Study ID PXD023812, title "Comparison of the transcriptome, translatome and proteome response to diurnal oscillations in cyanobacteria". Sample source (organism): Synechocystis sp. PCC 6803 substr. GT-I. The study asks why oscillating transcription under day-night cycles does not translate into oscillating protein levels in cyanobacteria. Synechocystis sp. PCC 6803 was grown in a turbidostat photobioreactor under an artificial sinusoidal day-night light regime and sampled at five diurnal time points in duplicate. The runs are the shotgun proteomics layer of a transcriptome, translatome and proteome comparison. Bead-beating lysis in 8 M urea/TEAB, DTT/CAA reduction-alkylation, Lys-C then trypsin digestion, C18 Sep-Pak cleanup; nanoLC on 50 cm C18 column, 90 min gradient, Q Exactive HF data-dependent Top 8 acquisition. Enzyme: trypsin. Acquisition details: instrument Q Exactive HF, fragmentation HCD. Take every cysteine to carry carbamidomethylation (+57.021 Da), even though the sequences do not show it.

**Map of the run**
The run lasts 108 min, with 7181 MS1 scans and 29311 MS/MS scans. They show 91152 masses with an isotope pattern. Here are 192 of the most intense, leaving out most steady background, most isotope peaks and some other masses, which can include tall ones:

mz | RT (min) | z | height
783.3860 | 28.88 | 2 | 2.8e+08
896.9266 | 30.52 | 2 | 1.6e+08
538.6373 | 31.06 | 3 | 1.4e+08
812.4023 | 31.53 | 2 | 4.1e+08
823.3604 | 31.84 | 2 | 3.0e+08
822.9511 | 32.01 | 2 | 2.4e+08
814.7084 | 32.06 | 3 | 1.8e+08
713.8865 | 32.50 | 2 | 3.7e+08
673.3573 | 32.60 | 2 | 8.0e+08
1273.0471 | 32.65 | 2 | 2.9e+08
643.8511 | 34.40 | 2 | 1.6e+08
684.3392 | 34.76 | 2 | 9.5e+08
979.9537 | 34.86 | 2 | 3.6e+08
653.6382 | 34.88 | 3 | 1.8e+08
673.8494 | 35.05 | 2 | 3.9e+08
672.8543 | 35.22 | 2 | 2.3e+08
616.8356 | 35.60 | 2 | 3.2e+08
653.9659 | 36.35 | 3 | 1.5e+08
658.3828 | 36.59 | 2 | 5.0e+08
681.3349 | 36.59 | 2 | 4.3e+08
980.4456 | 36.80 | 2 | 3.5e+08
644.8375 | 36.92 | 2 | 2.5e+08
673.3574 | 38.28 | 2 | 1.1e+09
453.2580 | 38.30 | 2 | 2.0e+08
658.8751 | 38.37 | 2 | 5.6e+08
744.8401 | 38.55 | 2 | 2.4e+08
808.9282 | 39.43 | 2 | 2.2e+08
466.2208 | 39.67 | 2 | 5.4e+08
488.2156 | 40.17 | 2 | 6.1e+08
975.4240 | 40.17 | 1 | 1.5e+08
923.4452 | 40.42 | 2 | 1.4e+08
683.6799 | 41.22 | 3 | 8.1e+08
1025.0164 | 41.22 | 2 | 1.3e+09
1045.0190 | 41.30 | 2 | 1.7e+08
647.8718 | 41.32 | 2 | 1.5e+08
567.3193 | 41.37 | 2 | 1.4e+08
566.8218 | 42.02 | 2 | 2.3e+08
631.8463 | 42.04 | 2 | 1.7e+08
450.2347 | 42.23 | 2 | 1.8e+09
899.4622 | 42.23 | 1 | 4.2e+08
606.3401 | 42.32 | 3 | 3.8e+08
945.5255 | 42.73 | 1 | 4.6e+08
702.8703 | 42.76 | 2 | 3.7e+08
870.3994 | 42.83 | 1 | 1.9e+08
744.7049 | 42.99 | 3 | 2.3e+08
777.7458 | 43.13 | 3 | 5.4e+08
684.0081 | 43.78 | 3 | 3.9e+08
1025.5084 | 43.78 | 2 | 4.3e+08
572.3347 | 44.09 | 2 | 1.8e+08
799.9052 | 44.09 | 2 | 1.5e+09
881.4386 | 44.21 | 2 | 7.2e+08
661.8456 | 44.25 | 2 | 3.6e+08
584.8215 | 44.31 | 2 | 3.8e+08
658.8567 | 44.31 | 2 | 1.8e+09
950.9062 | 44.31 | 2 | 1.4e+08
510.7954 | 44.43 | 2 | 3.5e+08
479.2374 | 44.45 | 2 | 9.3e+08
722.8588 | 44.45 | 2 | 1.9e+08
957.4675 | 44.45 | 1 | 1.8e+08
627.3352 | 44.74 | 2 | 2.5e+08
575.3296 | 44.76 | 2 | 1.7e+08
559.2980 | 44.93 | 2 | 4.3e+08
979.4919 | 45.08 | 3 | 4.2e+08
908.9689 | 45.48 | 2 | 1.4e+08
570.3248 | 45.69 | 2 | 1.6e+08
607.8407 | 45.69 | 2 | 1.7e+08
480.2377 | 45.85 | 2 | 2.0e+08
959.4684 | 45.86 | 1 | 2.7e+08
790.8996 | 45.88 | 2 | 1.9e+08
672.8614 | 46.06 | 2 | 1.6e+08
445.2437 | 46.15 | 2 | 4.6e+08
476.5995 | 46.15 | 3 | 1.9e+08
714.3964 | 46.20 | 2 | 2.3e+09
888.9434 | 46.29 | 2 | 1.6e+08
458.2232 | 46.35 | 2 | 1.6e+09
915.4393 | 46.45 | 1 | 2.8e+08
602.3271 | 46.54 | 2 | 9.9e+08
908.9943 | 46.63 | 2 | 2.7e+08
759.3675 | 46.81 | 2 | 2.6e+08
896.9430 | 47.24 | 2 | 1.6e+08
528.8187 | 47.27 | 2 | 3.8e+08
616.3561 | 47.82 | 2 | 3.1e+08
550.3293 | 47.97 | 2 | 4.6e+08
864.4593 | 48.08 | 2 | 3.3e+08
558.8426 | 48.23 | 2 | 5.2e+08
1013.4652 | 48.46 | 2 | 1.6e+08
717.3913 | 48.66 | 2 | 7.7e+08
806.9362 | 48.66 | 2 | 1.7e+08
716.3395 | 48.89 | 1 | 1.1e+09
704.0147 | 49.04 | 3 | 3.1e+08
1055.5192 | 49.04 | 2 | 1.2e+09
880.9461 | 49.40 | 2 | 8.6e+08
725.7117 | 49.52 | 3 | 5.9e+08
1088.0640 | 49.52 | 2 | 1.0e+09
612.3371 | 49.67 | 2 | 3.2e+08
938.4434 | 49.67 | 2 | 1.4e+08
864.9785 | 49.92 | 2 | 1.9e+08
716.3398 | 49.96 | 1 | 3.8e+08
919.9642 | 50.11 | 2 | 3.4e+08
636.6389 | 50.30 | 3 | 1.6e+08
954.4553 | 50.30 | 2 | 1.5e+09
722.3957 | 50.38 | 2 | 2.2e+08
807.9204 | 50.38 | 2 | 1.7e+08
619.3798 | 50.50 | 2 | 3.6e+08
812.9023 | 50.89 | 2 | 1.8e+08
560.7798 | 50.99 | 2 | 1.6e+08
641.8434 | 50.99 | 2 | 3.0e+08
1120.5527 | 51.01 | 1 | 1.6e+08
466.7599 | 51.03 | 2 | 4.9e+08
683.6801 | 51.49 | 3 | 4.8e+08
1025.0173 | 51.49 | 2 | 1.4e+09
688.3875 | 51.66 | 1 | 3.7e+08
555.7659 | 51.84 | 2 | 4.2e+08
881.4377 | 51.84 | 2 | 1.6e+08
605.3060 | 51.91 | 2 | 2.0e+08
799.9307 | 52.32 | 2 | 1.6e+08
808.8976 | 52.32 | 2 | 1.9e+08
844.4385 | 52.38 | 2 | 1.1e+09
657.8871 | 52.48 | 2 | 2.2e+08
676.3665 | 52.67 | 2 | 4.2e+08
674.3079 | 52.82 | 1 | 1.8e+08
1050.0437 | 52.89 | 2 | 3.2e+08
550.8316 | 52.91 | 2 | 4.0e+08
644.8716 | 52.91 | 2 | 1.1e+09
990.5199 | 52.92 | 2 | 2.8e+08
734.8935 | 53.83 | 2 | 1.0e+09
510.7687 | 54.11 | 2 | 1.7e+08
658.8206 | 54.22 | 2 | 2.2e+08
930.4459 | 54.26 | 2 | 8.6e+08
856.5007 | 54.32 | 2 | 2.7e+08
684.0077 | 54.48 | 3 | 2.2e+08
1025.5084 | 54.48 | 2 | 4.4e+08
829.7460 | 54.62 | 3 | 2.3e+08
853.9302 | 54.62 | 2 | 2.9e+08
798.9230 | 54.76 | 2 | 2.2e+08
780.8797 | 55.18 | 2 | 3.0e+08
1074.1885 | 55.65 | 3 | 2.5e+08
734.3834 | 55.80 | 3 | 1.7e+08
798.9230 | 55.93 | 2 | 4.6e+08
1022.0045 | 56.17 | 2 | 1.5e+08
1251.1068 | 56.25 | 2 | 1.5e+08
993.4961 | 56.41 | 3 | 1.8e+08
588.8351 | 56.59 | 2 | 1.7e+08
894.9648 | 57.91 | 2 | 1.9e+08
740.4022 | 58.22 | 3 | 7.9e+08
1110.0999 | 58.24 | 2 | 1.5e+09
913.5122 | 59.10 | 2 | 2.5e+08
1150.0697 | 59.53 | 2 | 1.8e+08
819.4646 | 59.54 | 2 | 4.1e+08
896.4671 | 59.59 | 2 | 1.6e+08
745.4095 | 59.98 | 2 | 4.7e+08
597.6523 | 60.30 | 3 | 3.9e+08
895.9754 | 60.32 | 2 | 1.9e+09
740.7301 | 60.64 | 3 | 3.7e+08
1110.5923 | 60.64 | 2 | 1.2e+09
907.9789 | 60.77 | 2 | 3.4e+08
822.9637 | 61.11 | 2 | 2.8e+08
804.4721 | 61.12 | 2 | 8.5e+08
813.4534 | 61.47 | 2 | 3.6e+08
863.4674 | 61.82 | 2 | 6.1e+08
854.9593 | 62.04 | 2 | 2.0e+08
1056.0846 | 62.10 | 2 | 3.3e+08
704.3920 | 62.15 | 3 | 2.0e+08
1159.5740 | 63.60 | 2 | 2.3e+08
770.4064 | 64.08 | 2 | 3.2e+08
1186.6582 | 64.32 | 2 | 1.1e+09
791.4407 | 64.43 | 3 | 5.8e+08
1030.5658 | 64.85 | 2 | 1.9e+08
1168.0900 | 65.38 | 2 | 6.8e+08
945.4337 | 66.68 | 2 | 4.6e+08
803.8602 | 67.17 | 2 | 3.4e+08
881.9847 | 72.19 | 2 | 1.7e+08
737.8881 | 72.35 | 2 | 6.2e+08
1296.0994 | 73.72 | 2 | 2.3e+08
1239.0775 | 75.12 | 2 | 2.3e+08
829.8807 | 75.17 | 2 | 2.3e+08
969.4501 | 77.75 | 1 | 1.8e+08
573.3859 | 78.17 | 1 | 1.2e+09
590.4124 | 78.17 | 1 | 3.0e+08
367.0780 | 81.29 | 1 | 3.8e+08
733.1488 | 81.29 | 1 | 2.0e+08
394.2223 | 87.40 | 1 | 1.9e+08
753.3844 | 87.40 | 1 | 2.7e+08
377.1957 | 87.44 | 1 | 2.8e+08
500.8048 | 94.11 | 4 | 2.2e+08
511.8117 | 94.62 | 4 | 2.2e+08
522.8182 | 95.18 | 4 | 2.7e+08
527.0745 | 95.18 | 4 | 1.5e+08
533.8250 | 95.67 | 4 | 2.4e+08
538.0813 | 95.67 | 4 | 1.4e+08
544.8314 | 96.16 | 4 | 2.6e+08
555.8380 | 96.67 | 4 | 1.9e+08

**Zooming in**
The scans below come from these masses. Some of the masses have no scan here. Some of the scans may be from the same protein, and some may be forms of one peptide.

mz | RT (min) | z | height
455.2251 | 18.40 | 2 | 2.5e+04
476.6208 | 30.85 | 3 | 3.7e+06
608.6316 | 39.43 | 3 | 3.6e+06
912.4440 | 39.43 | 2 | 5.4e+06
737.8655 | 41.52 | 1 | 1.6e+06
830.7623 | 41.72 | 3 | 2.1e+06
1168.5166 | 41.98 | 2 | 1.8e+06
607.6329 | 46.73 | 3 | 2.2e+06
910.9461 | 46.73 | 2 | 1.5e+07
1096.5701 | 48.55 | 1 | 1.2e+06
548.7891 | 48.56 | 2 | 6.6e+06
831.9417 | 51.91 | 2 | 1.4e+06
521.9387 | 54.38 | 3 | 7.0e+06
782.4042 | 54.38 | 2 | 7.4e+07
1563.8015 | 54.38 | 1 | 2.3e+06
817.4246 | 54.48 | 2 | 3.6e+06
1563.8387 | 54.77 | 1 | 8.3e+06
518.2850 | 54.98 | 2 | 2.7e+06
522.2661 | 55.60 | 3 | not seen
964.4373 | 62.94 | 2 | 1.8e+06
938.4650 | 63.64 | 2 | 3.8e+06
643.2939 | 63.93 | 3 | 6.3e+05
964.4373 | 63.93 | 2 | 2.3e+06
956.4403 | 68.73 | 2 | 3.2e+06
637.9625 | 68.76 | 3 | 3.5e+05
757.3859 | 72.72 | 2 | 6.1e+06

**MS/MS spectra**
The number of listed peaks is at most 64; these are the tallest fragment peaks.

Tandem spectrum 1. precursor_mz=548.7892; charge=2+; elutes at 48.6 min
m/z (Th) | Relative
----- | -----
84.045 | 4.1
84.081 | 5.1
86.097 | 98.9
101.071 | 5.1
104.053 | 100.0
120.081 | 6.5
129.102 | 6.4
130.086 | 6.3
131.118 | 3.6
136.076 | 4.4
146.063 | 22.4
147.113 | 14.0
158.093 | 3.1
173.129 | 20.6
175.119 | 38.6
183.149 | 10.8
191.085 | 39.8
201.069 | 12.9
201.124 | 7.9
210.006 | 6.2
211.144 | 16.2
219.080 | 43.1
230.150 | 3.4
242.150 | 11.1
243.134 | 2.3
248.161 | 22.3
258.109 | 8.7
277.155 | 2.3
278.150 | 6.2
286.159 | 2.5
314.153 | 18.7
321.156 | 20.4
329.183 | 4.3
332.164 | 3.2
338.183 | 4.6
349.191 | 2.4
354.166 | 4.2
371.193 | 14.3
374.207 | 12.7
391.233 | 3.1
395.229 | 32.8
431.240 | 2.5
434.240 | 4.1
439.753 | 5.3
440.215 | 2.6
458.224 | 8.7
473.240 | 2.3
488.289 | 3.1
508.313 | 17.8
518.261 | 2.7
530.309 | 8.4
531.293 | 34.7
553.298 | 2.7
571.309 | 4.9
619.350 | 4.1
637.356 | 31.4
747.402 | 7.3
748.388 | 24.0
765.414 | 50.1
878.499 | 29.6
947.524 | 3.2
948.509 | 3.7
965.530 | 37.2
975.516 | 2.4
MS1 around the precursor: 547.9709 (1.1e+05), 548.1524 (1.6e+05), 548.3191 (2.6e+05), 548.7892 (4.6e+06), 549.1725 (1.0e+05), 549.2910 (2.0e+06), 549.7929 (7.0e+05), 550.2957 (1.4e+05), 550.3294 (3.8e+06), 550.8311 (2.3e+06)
Fragment assignments: M immonium at 104.053, L/I immonium at 86.097, y6 at 765.414, b2 at 219.080, a2 at 191.085, y8 at 965.530, y3 at 395.229, y5 at 637.356, y7 at 878.499, y6-17 at 748.388, y2 at 248.161, internal SI-28 at 173.129, b3-18 at 314.153, y4 at 508.313, internal IQE at 371.193, y1 at 147.113, b2-18 at 201.069, y6-18(2+) at 374.207, internal IQ at 242.150, internal SIQE at 458.224, internal QE at 258.109, internal SI at 201.124, y6-18 at 747.402, F immonium at 120.081, y1-18 at 129.102, y1-17 at 130.086, y7(2+) at 439.753, K-17 immonium at 84.081, Q immonium at 101.071, internal SIQ at 329.183, y5-18 at 619.350, E-18 immonium at 84.045, y8-17 at 948.509, y2-18 at 230.150, b3 at 332.164, y8-18 at 947.524, internal QEIF at 518.261, y7-17(2+) at 431.240, internal EI at 243.134
Candidate: MSIQEIFTK (confident, 99%)
Source protein: Slr1970 protein (slr1970, P74113)

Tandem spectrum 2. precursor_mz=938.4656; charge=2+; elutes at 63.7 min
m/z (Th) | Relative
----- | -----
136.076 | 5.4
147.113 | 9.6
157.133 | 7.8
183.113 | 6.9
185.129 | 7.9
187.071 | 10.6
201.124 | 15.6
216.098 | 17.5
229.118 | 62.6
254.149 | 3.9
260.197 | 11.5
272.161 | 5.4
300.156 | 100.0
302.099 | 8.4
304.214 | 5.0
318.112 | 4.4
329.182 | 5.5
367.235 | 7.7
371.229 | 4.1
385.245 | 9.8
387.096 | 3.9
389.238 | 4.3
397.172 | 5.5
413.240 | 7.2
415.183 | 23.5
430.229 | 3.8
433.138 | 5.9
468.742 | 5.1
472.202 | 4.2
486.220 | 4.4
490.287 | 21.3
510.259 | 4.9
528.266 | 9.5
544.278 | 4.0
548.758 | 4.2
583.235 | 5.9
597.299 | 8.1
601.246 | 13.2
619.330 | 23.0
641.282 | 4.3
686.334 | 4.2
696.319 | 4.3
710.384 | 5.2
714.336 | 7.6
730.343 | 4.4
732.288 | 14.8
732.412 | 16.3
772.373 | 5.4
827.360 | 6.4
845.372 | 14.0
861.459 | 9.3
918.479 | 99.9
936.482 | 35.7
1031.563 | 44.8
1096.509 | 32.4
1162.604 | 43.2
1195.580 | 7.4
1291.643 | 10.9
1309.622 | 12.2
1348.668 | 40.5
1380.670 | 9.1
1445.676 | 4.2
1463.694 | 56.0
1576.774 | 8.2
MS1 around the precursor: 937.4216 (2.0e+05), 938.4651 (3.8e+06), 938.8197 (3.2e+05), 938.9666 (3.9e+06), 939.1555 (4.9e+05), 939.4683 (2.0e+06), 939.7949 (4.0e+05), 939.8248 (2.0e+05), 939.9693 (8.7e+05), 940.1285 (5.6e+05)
Fragment assignments: b3 at 300.156, y8 at 918.479, b2 at 229.118, y13 at 1463.694, y9 at 1031.563, y10 at 1162.604, y12 at 1348.668, internal DALD at 415.183, y5 at 619.330, y4 at 490.287, y6 at 732.412, a2 at 201.124, b8 at 845.372, y2 at 260.197, y11 at 1291.643, internal DA at 187.071, a4 at 385.245, y1 at 147.113, b5 at 528.266, y7 at 861.459, internal DGE at 302.099, y14 at 1576.774, internal AL at 185.129, internal AL-28 at 157.133, b7 at 714.336, b4 at 413.240, b8-18 at 827.360, internal DGEM at 433.138, a3 at 272.161, b5-18 at 510.259, internal GEM at 318.112, y3 at 389.238, b7-18 at 696.319, a7 at 686.334, y13-18 at 1445.676, y3-18 at 371.229
Candidate: IDALDGEMIGEIETELK (confident, 99%)
Source protein: GTPase Obg (obg, P72931)

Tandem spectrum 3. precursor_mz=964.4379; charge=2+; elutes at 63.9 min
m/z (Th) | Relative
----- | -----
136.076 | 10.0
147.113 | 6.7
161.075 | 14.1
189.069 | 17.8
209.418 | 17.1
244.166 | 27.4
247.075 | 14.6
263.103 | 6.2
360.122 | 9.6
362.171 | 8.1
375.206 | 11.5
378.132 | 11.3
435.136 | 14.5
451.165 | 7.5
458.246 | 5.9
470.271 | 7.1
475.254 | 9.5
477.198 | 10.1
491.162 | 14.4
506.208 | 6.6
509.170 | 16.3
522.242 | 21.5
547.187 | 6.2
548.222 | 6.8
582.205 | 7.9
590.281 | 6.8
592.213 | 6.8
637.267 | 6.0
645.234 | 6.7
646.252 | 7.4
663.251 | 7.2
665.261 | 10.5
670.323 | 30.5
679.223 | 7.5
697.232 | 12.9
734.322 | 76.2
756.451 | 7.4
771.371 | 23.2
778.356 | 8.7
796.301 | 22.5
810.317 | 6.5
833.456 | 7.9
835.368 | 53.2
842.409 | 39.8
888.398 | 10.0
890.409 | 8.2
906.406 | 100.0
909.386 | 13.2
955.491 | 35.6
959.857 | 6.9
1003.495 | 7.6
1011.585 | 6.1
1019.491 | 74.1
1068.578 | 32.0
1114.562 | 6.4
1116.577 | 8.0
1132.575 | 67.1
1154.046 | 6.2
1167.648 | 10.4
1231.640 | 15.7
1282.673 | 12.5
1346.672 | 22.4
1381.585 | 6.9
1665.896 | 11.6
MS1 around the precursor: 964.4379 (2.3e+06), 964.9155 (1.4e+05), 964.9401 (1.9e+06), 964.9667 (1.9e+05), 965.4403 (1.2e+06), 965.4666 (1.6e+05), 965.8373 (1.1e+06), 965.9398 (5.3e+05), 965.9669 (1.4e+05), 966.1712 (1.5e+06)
Fragment assignments: y8 at 906.406, y6 at 734.322, y9 at 1019.491, y10 at 1132.575, y7 at 835.368, y8-64 at 842.409, y9-64 at 955.491, y10-64 at 1068.578, y6-64 at 670.323, y2 at 244.166, y7-64 at 771.371, b7 at 796.301, y12 at 1346.672, y4 at 522.242, b2 at 189.069, internal MDFD at 509.170, y11 at 1231.640, internal MD at 247.075, b4 at 435.136, internal PDM[+15.9949]M at 491.162, a2 at 161.075, b8 at 909.386, b6 at 697.232, y12-64 at 1282.673, y3 at 375.206, internal DFD at 378.132, y11-64 at 1167.648, internal DFDV at 477.198, y8-18 at 888.398, internal PDM[+15.9949] at 360.122, internal FDVL at 475.254, internal FDV at 362.171, b5 at 582.205, b6-18 at 679.223, y1 at 147.113, y10-18 at 1114.562, internal DF at 263.103, y5 at 637.267, y4-64 at 458.246
Candidate: GMMDFDVLIATPDM[+15.9949]MPK (probable, 90%); else GMMDFDVLIATPDMM[+15.9949]PK (unlikely, 5%)
Too few site-determining ions to place the modification firmly.
Source protein: Large ribosomal subunit protein uL1 (rplA, P36236)

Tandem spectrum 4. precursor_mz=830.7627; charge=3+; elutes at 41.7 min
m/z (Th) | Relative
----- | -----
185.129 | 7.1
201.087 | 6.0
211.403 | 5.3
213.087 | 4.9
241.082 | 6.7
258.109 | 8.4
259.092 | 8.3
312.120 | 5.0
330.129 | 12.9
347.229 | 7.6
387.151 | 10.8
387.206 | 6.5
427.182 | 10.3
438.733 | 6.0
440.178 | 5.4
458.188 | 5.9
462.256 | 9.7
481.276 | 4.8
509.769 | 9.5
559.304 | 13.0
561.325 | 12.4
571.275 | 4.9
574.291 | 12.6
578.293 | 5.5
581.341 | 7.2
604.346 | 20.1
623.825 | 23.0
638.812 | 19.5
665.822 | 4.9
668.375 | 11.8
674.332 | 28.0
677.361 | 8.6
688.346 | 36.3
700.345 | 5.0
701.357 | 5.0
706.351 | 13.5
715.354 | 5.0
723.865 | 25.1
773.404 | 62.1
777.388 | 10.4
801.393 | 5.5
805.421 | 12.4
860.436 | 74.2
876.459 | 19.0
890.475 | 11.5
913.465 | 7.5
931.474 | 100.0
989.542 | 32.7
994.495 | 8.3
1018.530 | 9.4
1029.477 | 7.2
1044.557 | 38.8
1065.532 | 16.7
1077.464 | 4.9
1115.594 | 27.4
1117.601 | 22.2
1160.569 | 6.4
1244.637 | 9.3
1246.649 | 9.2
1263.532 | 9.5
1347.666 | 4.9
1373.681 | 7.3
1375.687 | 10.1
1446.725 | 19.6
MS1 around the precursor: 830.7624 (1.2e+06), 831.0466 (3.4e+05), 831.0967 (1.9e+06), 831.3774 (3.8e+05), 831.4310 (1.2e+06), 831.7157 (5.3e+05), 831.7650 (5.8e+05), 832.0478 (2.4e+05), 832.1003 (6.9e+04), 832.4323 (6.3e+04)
Fragment assignments: y9 at 931.474, y8 at 860.436, y7 at 773.404, y10 at 1044.557, b12(2+) at 688.346, b9 at 989.542, y11 at 1115.594, b13(2+) at 723.865, b11(2+) at 623.825, b10 at 1117.601, b13 at 1446.725, b8 at 876.459, internal PETHLQ at 706.351, b10(2+) at 559.304, internal EEA at 330.129, y5 at 561.325, b7 at 805.421, internal QEE at 387.151, internal PDVD at 427.182, b12 at 1375.687, y4 at 462.256, y12 at 1244.637, b11 at 1246.649, b6 at 677.361, internal QE at 258.109, internal EE at 259.092, y3 at 347.229, y9-18 at 913.465, y13 at 1373.681, internal AL at 185.129, internal EE-18 at 241.082, y7(2+) at 387.206, b8(2+) at 438.733, internal EA at 201.087, internal QEEA at 458.188, internal PETHL at 578.293, internal EEA-18 at 312.120, b13-17(2+) at 715.354, internal PD at 213.087
Candidate: VPETHLQALQEEAIASPDVDTVK (confident, 99%)
Source protein: Slr1800 protein (slr1800, P72814)

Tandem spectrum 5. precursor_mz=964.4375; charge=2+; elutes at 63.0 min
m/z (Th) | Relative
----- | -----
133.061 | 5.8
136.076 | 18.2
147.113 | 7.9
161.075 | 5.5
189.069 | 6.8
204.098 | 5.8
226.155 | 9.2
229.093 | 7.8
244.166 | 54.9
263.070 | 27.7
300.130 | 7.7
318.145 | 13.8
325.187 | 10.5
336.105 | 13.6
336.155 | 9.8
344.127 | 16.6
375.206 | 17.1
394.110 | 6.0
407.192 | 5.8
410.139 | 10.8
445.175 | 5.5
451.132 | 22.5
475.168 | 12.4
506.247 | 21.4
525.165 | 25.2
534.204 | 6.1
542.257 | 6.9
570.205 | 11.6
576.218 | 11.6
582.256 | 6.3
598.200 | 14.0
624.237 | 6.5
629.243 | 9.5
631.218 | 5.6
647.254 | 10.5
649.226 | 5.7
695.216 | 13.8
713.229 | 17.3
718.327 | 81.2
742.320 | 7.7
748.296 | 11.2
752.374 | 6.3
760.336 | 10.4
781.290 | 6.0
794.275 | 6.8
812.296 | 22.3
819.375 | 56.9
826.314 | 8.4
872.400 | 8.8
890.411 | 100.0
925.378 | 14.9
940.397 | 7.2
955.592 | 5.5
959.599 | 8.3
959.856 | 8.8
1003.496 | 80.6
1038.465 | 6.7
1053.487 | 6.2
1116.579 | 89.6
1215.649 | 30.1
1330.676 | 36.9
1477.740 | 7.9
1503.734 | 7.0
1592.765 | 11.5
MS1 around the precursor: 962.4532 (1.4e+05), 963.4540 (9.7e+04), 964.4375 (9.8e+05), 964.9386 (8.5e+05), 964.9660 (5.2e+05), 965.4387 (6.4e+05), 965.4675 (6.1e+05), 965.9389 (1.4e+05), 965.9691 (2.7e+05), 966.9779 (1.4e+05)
The same precursor as scan 3. A modification may sit on another residue here, which would move the fragments between the two sites. Shared peaks include that scan's b2, y1, y2 and y3.
Fragment assignments: y8 at 890.411, y10 at 1116.579, y6 at 718.327, y9 at 1003.496, y7 at 819.375, y2 at 244.166, y12 at 1330.676, y11 at 1215.649, internal M[+15.9949]D at 263.070, internal M[+15.9949]DFD at 525.165, b4 at 451.132, b7 at 812.296, y4 at 506.247, b6 at 713.229, y3 at 375.206, internal PDM at 344.127, b8 at 925.378, b5 at 598.200, b6-18 at 695.216, b3 at 336.105, internal PDMM at 475.168, a5 at 570.205, y14 at 1592.765, b7-64 at 748.296, internal M[+15.9949]DF at 410.139, y2-18 at 226.155, y8-18 at 872.400, y13 at 1477.740, y1 at 147.113, b2 at 189.069, b9 at 1038.465, b5-64 at 534.204, internal MM[+15.9949]D at 394.110, b6-64 at 649.226, internal TPDM at 445.175, a2 at 161.075
Candidate: GMM[+15.9949]DFDVLIATPDMMPK (probable, 95%)
Source protein: Large ribosomal subunit protein uL1 (rplA, P36236)

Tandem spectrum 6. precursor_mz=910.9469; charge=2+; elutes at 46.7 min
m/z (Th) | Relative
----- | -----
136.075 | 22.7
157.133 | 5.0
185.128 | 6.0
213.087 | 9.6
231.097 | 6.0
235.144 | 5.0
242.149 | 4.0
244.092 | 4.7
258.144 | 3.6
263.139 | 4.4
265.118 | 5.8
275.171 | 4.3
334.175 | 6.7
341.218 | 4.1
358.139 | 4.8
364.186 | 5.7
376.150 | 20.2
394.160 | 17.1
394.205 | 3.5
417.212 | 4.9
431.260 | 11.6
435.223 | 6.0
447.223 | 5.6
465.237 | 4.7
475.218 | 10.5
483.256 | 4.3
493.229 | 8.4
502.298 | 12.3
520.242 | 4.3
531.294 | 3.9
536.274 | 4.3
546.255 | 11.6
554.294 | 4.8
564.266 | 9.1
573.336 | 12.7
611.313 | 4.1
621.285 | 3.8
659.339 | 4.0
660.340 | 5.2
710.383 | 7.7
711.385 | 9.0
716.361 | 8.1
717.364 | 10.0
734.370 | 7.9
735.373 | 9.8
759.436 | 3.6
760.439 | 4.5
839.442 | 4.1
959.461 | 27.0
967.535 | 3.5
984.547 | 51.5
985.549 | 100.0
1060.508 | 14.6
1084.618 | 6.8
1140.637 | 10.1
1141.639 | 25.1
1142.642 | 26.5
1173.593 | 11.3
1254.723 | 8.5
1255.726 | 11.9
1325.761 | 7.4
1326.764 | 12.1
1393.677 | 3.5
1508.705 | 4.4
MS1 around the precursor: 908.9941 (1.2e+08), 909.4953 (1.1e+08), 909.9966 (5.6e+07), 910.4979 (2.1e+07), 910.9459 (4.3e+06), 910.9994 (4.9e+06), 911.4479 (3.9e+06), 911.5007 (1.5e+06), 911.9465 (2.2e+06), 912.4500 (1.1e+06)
Fragment assignments: y9 at 959.461, Y immonium at 136.075, y10 at 1060.508, y11 at 1173.593, b2 at 185.128, a2 at 157.133, y14 at 1508.705, y13 at 1393.677
Candidate: ALQDGYLTPAMEAEVGR (confident, 99%)
Source protein: Slr1970 protein (slr1970, P74113)

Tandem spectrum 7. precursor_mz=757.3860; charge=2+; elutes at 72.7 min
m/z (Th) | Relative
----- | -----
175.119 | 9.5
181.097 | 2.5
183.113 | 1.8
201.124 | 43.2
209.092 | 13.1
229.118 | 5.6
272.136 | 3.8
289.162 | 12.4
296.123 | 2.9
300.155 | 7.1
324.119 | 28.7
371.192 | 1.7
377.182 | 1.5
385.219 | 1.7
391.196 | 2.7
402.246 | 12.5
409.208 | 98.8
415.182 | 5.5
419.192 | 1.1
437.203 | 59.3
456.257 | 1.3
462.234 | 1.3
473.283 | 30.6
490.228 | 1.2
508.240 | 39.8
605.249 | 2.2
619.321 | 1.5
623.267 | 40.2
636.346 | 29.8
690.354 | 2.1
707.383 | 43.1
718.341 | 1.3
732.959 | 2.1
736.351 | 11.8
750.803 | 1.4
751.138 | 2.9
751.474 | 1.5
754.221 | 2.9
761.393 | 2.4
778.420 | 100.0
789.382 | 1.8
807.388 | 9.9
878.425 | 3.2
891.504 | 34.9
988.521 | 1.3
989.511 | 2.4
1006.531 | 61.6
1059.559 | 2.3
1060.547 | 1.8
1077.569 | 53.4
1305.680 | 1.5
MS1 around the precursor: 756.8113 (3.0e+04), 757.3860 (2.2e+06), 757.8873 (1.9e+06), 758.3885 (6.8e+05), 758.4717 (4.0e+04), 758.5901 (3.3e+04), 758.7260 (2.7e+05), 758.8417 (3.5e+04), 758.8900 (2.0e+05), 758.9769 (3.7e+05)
Fragment assignments: y7 at 778.420, a4 at 409.208, y9 at 1006.531, b4 at 437.203, y10 at 1077.569, internal DI-28 at 201.124, y6 at 707.383, b6 at 623.267, b5 at 508.240, y8 at 891.504, y4 at 473.283, y5 at 636.346, b3 at 324.119, b2 at 209.092, y3 at 402.246, y2 at 289.162, b7 at 736.351, b8 at 807.388, y1 at 175.119, internal DIA at 300.155, internal DI at 229.118, internal DIAD at 415.182, y2-17 at 272.136, b9 at 878.425, a3 at 296.123, a2 at 181.097, y7-17 at 761.393, y9-17 at 989.511, y10-18 at 1059.559, y6-17 at 690.354, y10-17 at 1060.547, b8-18 at 789.382, y3-17 at 385.219, internal ADIA at 371.192, y5-17 at 619.321, internal AAYA at 377.182, y12 at 1305.680, b7-18 at 718.341, internal YALN at 462.234, y9-18 at 988.521, y4-17 at 456.257, b5-18 at 490.228, b4-18 at 419.192
Candidate: [-17.0265]-QPDIADIAAYALNR (confident, 99%)
Source protein: Slr1970 protein (slr1970, P74113)

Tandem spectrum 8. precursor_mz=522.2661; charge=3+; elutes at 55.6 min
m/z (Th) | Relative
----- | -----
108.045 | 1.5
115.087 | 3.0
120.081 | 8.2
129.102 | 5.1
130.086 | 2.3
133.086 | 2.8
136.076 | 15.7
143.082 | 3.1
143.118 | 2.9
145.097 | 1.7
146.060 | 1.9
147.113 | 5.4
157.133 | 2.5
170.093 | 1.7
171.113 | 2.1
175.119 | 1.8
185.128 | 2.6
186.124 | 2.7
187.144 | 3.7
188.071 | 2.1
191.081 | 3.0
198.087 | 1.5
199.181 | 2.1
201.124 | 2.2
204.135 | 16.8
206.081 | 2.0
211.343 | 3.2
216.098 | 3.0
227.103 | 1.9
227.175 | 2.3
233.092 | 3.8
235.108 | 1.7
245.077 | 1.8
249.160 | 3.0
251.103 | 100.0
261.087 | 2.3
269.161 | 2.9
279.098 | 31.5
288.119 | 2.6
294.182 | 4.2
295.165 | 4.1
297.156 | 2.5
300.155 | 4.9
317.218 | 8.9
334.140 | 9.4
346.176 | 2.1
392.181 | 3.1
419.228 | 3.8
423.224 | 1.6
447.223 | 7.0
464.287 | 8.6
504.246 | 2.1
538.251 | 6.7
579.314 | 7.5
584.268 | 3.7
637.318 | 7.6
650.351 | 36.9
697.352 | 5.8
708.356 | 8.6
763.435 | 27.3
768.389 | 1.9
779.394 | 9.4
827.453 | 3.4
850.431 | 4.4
Fragment assignments: y7 at 779.394, y6 at 708.356, F immonium at 120.081, y5 at 637.318, y4 at 538.251, b8-18 at 697.352, y1 at 147.113, y1-18 at 129.102, y8 at 850.431, y2 at 294.182, b7-18 at 584.268, b3 at 216.098, b4-18 at 297.156, y1-17 at 130.086, b9-18 at 768.389, y3 at 423.224, b3-18 at 198.087
Candidate: GGTVTADLAAAVN[+0.9840]EFK (confident, 99%)
Source protein: Large ribosomal subunit protein uL1 (rplA, P36236)

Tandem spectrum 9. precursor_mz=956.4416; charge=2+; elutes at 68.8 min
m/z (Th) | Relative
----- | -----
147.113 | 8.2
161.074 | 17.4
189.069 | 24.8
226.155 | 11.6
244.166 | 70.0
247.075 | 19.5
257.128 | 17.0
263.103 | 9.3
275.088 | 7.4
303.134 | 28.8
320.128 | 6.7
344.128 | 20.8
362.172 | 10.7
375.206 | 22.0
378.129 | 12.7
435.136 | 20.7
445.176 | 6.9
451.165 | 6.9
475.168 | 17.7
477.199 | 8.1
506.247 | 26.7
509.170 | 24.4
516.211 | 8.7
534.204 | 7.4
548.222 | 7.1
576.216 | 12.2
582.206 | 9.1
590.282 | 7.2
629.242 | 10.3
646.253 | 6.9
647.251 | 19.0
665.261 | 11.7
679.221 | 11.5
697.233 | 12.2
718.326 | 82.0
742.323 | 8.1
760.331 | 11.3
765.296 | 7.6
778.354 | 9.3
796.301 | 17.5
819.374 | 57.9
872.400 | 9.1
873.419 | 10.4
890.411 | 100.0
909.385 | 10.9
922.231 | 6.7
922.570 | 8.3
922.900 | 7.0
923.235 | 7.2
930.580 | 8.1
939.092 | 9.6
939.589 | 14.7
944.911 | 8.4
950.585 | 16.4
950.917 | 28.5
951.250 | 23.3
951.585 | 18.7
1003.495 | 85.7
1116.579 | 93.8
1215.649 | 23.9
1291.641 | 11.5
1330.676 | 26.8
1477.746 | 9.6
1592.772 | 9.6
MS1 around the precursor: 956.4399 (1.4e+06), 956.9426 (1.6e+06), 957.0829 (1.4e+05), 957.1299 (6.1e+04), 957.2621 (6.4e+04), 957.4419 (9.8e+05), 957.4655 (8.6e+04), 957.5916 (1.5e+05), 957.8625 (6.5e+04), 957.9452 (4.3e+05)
Against scan 5, this peptide measures about 15.99 Da lighter. The peaks in common include scan 5's y7, y8, y9, y10, y11, y12, y13 and y14. Moved by the same mass: that scan's b4 to 435.136, b5 to 582.206, b6 to 697.233, b7 to 796.301, b8 to 909.385.
Fragment assignments: y8 at 890.411, y10 at 1116.579, y9 at 1003.495, y6 at 718.326, y2 at 244.166, y7 at 819.374, y12 at 1330.676, y4 at 506.247, b2 at 189.069, internal MDFD at 509.170, y11 at 1215.649, y3 at 375.206, internal PDM at 344.128, b4 at 435.136, internal MD at 247.075, internal PDMM at 475.168, b7 at 796.301, a2 at 161.074, internal DFD at 378.129, b6 at 697.233, y2-18 at 226.155, b6-18 at 679.221, b8 at 909.385, internal FDV at 362.172, y13 at 1477.746, y14 at 1592.772, internal DF at 263.103, b5 at 582.206, y8-18 at 872.400, y1 at 147.113, internal DFDV at 477.199, internal TPDM at 445.176
Candidate: GMMDFDVLIATPDMMPK (confident, 99%)
Source protein: Large ribosomal subunit protein uL1 (rplA, P36236)

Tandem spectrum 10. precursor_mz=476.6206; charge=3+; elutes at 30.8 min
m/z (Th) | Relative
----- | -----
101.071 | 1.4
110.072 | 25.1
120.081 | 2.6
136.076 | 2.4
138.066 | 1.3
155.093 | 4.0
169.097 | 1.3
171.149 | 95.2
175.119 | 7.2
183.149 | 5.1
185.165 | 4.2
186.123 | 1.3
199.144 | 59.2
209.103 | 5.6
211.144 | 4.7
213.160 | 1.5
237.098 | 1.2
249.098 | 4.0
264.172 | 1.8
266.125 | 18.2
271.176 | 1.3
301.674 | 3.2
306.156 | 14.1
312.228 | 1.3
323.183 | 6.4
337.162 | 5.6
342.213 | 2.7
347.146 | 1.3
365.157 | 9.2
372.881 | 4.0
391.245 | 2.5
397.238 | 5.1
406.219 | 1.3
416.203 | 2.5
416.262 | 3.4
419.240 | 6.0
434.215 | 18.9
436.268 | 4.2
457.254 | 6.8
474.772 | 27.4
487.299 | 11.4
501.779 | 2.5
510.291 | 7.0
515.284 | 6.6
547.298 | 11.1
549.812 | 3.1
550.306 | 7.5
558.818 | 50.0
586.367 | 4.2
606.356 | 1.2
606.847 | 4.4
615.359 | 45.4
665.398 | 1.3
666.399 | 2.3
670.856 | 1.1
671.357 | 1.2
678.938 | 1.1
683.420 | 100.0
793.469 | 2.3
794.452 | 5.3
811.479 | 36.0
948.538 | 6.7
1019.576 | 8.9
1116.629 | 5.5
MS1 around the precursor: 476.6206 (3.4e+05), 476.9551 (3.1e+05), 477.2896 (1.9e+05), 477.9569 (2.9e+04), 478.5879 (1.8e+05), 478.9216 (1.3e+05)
Fragment assignments: y6 at 683.420, a2 at 171.149, b2 at 199.144, y10(2+) at 558.818, y11(2+) at 615.359, y7 at 811.479, y8(2+) at 474.772, H immonium at 110.072, internal PAHQ at 434.215, internal HQ at 266.125, internal PAH at 306.156, y4 at 487.299, y9 at 1019.576, y10-17(2+) at 550.306, y1 at 175.119, y9(2+) at 510.291, y8 at 948.538, internal LPAH at 419.240, internal AH at 209.103, internal AHQ at 337.162, y10 at 1116.629, y7-17 at 794.452, internal LP-28 at 183.149, internal LP at 211.144, y11-17(2+) at 606.847, internal VL-28 at 185.165, y5 at 586.367, y10(3+) at 372.881, y3 at 416.262, y6(2+) at 342.213, y9-17(2+) at 501.779, y6-17 at 666.399, internal VL at 213.160, Q immonium at 101.071, internal PA at 169.097, b3 at 312.228, y2-17 at 271.176
Candidate: VVLPAHQPVAQLR (confident, 99%)
Source protein: 4-diphosphocytidyl-2-C-methyl-D-erythritol kinase (ispE, P72663)

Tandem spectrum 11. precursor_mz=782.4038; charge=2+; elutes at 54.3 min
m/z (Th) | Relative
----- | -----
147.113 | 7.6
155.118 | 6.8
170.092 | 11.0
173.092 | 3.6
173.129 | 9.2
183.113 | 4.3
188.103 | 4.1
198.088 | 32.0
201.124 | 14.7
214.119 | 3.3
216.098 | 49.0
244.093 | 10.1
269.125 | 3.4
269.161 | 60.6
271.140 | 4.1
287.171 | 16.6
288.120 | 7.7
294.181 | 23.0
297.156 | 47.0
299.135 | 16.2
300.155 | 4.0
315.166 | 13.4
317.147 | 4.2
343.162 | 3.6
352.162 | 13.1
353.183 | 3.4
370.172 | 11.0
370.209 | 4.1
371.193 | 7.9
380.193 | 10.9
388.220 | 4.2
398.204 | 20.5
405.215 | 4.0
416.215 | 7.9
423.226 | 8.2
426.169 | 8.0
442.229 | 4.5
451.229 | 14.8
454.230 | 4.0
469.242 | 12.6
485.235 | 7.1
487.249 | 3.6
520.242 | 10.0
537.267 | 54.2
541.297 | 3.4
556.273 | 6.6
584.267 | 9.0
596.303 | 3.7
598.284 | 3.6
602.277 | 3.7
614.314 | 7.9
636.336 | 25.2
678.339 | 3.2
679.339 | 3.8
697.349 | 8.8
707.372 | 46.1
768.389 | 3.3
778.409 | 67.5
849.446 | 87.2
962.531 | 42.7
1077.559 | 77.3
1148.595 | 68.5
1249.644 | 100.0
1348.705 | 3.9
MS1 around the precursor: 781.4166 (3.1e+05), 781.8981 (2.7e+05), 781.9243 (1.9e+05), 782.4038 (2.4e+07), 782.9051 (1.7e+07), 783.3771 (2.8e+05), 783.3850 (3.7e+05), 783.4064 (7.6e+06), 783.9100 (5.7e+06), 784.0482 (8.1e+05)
Against scan 8, the neutral mass is about 0.98 Da lighter. Shared peaks include scan 8's b3, y1, y2 and y3. Shifted by that mass: scan 8's y4 to 537.267, y5 to 636.336, y6 to 707.372, y7 to 778.409, y8 to 849.446.
Fragment assignments: y12 at 1249.644, y8 at 849.446, y10 at 1077.559, y11 at 1148.595, y7 at 778.409, y4 at 537.267, b3 at 216.098, b4-18 at 297.156, y6 at 707.372, y9 at 962.531, b3-18 at 198.088, y5 at 636.336, y2 at 294.181, b5-18 at 398.204, a4 at 287.171, internal TV at 201.124, b4 at 315.166, b6-18 at 469.242, internal NE at 244.093, y4-17 at 520.242, internal TV-28 at 173.129, b7-18 at 584.267, b8-18 at 697.349, y3 at 423.226, internal ADLA at 371.193, b5 at 416.215, internal TAD at 288.120, y1 at 147.113, internal TV-18 at 183.113, a5 at 388.220, a3 at 188.103, internal ADL at 300.155, y3-18 at 405.215, y13 at 1348.705, b7 at 602.277, internal TA at 173.092, b6 at 487.249, internal VNE at 343.162, b9-18 at 768.389, internal VN at 214.119
Candidate: GGTVTADLAAAVNEFK (confident, 99%)
Source protein: Large ribosomal subunit protein uL1 (rplA, P36236)

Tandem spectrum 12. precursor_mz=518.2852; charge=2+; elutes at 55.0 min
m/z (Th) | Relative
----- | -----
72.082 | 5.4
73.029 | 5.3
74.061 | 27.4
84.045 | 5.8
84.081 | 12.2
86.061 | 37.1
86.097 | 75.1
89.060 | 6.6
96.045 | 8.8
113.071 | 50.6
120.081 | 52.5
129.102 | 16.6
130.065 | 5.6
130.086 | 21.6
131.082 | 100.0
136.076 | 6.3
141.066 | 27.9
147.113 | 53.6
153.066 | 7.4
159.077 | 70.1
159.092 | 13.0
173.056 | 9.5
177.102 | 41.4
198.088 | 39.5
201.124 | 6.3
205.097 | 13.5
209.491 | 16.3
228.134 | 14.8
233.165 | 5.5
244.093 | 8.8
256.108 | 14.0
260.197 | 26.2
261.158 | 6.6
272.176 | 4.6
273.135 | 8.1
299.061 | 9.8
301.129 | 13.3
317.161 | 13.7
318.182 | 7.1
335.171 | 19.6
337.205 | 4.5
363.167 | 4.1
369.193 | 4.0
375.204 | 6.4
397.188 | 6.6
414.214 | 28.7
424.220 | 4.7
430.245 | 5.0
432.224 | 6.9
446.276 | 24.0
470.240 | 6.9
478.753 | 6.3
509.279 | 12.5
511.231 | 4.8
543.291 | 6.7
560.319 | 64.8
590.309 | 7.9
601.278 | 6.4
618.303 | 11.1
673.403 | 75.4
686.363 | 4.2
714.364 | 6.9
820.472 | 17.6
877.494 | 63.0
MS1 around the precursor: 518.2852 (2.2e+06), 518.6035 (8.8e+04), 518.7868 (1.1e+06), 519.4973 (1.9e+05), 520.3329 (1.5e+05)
Fragment assignments: a2 at 131.082, y5 at 673.403, L/I immonium at 86.097, b2 at 159.077, y4 at 560.319, y7 at 877.494, y1 at 147.113, F immonium at 120.081, internal GF-28 at 177.102, b3-18 at 198.088, internal LNW at 414.214, b2-18 at 141.066, T immonium at 74.061, y2 at 260.197, y3 at 446.276, y1-17 at 130.086, a4 at 335.171, y6 at 820.472, y1-18 at 129.102, internal LN at 228.134, internal GF at 205.097, internal NW at 301.129, W immonium at 159.092, p-18(2+) at 509.279, K-17 immonium at 84.081, internal NW-28 at 273.135, internal GFL at 318.182, internal GFLN at 432.224, y4-17 at 543.291, internal FL at 261.158, internal FLN at 375.204, internal FL-28 at 233.165, y5(2+) at 337.205, b4 at 363.167
Candidate: GTGFLNWLK (confident, 99%)
Source protein: Slr1800 protein (slr1800, P72814)

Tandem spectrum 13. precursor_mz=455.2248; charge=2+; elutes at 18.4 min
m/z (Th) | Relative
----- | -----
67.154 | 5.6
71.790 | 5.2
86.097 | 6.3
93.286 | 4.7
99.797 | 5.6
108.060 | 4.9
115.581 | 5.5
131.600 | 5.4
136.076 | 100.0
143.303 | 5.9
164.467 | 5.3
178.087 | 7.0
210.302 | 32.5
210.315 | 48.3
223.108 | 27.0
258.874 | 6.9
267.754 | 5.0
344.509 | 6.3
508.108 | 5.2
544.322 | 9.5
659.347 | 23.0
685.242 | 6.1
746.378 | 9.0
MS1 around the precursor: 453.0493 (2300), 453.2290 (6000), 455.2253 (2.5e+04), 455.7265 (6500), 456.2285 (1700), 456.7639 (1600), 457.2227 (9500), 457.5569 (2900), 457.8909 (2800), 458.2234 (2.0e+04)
Fragment assignments: Y immonium at 136.076, a2 at 223.108, y5 at 659.347, y4 at 544.322, y6 at 746.378, L/I immonium at 86.097
Candidate: YSDQQIR (probable, 95%)
Source protein: Large ribosomal subunit protein uL1 (rplA, P36236)

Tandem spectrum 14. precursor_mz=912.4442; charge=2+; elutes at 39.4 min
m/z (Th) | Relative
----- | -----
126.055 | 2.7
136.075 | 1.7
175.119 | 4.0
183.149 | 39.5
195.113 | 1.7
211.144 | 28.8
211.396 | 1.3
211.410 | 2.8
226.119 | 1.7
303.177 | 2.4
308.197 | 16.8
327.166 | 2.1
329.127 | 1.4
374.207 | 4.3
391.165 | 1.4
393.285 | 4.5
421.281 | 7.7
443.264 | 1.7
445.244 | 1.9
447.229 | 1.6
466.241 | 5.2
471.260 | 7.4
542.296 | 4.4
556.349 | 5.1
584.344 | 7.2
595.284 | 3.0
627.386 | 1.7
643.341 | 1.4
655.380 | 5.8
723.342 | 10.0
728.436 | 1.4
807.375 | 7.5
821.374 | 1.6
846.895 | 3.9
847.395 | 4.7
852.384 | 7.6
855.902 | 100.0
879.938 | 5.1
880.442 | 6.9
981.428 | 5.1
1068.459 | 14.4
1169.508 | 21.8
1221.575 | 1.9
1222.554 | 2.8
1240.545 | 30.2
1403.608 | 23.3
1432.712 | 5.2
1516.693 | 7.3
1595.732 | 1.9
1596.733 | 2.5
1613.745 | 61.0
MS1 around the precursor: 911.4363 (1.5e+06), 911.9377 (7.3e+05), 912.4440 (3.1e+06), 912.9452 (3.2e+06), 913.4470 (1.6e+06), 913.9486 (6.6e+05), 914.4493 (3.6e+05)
Fragment assignments: y15(2+) at 855.902, y14 at 1613.745, a2 at 183.149, y11 at 1240.545, b2 at 211.144, y12 at 1403.608, y10 at 1169.508, b3 at 308.197, y9 at 1068.459, y6 at 723.342, b4 at 421.281, y7 at 852.384, y14(2+) at 807.375, internal PPLY at 471.260, y13 at 1516.693, b5 at 584.344, b6 at 655.380, y3 at 466.241, y8 at 981.428, a5 at 556.349, y15-17(2+) at 847.395, a4 at 393.285, internal PPLYA at 542.296, internal PLY at 374.207, y1 at 175.119, y15-18(2+) at 846.895, y4 at 595.284, y14-18+i at 1596.733, y2 at 303.177, internal PLYA at 445.244, y14-18 at 1595.732, internal PP at 195.113, Y immonium at 136.075, a6 at 627.386, internal PPLYAT at 643.341
Candidate: LPPLYATSEEGAEYQR (confident, 99%)
Source protein: Slr1970 protein (slr1970, P74113)

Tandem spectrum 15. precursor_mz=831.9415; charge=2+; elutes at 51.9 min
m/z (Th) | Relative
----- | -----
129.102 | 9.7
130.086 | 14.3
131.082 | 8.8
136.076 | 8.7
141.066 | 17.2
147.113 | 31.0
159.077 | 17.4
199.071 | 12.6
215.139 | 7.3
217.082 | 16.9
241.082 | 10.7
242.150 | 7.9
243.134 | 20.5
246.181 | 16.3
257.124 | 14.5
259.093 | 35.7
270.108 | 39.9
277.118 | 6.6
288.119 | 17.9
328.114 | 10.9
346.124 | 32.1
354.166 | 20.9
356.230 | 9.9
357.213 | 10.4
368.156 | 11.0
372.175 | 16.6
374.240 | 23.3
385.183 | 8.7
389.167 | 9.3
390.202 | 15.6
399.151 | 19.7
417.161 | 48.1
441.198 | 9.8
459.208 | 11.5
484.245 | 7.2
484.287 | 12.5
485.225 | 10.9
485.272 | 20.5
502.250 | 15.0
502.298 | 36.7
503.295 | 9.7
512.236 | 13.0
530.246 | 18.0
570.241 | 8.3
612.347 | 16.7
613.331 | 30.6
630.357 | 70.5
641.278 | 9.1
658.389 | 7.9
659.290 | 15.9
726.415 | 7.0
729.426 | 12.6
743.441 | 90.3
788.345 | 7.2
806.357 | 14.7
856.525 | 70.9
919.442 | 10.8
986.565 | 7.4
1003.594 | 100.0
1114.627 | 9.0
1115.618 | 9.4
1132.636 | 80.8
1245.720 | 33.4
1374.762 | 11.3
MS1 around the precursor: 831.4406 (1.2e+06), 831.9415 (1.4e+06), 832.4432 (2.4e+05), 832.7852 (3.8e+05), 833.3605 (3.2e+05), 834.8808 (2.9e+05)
Fragment assignments: y8 at 1003.594, y6 at 743.441, y9 at 1132.636, y7 at 856.525, y5 at 630.357, b4 at 417.161, b3-18 at 270.108, y4 at 502.298, internal EE at 259.093, y10 at 1245.720, internal SEE at 346.124, y1 at 147.113, y5-17 at 613.331, y3 at 374.240, internal EEL-18 at 354.166, y4-17 at 485.272, internal EL at 243.134, b4-18 at 399.151, b5 at 530.246, b3 at 288.119, b2 at 159.077, b2-18 at 141.066, internal SE at 217.082, internal EEL at 372.175, y2 at 246.181, b6 at 659.290, internal LEF at 390.202, a5 at 502.250, b7 at 806.357, internal QQ at 257.124, y1-17 at 130.086, b5-18 at 512.236, internal SE-18 at 199.071, y4-18 at 484.287, internal SEEL at 459.208, y11 at 1374.762, internal SEE-18 at 328.114, b8 at 919.442, internal EE-18 at 241.082, y3-17 at 357.213, y3-18 at 356.230, y1-18 at 129.102, y9-17 at 1115.618, a4 at 389.167, b6-18 at 641.278, y9-18 at 1114.627, a2 at 131.082, internal QQQ at 385.183, internal IQ at 242.150, y8-17 at 986.565, internal EL-28 at 215.139, b7-18 at 788.345, y6-17 at 726.415, internal EF at 277.118
Candidate: ASEELEFLIQQQVK picked at isotope +1 (confident, 99%)
Source protein: Slr1970 protein (slr1970, P74113)

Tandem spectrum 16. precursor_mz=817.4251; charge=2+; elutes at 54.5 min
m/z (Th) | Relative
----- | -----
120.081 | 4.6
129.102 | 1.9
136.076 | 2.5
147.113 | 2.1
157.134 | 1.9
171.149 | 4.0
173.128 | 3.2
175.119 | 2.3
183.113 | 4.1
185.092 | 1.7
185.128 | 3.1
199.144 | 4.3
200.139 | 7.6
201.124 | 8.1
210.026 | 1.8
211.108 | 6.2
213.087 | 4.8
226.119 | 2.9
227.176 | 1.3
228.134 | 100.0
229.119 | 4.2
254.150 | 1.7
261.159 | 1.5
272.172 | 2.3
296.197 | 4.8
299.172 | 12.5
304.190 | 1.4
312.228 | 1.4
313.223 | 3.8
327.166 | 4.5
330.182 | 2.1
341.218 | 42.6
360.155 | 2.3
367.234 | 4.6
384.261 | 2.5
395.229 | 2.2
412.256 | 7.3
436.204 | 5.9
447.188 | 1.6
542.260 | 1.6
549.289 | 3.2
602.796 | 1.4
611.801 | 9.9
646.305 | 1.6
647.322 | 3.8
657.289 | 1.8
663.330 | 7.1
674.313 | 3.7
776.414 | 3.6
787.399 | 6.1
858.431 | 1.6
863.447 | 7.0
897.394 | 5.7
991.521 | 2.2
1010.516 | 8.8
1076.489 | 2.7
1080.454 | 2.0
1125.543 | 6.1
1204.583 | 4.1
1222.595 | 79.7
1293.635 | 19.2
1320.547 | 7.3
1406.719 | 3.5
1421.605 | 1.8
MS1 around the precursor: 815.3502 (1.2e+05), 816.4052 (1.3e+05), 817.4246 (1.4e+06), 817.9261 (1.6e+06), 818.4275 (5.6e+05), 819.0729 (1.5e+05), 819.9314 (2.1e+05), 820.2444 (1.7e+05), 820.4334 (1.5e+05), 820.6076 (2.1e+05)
Fragment assignments: b2 at 228.134, y11 at 1222.595, b3 at 341.218, y12 at 1293.635, internal NIA at 299.172, y11(2+) at 611.801, y9 at 1010.516, internal SL at 201.124, a2 at 200.139, b4 at 412.256, y6 at 663.330, y8 at 863.447, b2-17 at 211.108, y10 at 1125.543, y4 at 436.204, internal PD at 213.087, F immonium at 120.081, y11-18 at 1204.583, internal SL-18 at 183.113, a3 at 313.223, y12(2+) at 647.322, internal PDFSLN at 674.313, y7 at 776.414, y13 at 1406.719, y5 at 549.289, internal SL-28 at 173.128, internal IA at 185.128, a4 at 384.261, internal PDF at 360.155, b4-17 at 395.229, y1 at 147.113, y1-18 at 129.102, internal IA-28 at 157.134, internal PD-28 at 185.092, internal PDFS at 447.188, y6-17 at 646.305, b8 at 858.431, y11-18(2+) at 602.796
Candidate: LNIAPDFSLNISSDK (confident, 99%)
Source protein: GumB protein (gumB, P73198)

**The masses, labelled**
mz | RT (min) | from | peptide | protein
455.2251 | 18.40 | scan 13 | YSDQQIR | rplA
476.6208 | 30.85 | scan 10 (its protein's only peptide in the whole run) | VVLPAHQPVAQLR | ispE (rests on one peptide)
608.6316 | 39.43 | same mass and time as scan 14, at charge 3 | LPPLYATSEEGAEYQR | Slr1970 protein (P74113)
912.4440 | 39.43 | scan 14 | LPPLYATSEEGAEYQR | Slr1970 protein (P74113)
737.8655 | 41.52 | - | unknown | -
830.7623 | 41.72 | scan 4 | VPETHLQALQEEAIASPDVDTVK | Slr1800 protein (P72814)
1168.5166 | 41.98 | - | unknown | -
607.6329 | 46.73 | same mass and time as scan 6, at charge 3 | ALQDGYLTPAMEAEVGR | Slr1970 protein (P74113)
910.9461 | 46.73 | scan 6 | ALQDGYLTPAMEAEVGR | Slr1970 protein (P74113)
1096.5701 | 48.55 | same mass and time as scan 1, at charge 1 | MSIQEIFTK | Slr1970 protein (P74113)
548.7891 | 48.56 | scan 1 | MSIQEIFTK | Slr1970 protein (P74113)
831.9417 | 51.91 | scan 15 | ASEELEFLIQQQVK picked at isotope +1 | Slr1970 protein (P74113)
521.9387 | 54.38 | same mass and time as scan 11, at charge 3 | GGTVTADLAAAVNEFK | rplA
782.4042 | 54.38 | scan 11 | GGTVTADLAAAVNEFK | rplA
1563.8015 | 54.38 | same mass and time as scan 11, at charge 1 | GGTVTADLAAAVNEFK | rplA
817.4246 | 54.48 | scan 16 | LNIAPDFSLNISSDK | gumB
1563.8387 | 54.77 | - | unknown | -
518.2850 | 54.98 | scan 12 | GTGFLNWLK | Slr1800 protein (P72814)
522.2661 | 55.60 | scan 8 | GGTVTADLAAAVN[+0.9840]EFK | rplA
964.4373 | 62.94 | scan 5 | GMM[+15.9949]DFDVLIATPDMMPK | rplA
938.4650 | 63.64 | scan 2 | IDALDGEMIGEIETELK | obg
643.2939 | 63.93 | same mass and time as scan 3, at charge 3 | GMMDFDVLIATPDM[+15.9949]MPK (site uncertain) | rplA
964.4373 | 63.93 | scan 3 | GMMDFDVLIATPDM[+15.9949]MPK (site uncertain) | rplA
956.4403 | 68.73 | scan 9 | GMMDFDVLIATPDMMPK | rplA
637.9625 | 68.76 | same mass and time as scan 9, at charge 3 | GMMDFDVLIATPDMMPK | rplA
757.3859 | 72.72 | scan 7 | [-17.0265]-QPDIADIAAYALNR | Slr1970 protein (P74113)

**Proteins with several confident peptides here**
- Scans 1, 6, 7, 14 and 15: 5 peptides of Slr1970 protein (slr1970, P74113). These scans cover residues 1-26, 88-117 and 120-133 of its 173 residues.
- Scans 3, 5, 8, 9, 11 and 13: 3 peptides of Large ribosomal subunit protein uL1 (rplA, P36236). These scans cover residues 55-61, 108-124 and 143-158 of its 238 residues.
- Scans 4 and 12: 2 peptides of Slr1800 protein (slr1800, P72814). These scans cover residues 79-87 and 200-222 of its 355 residues.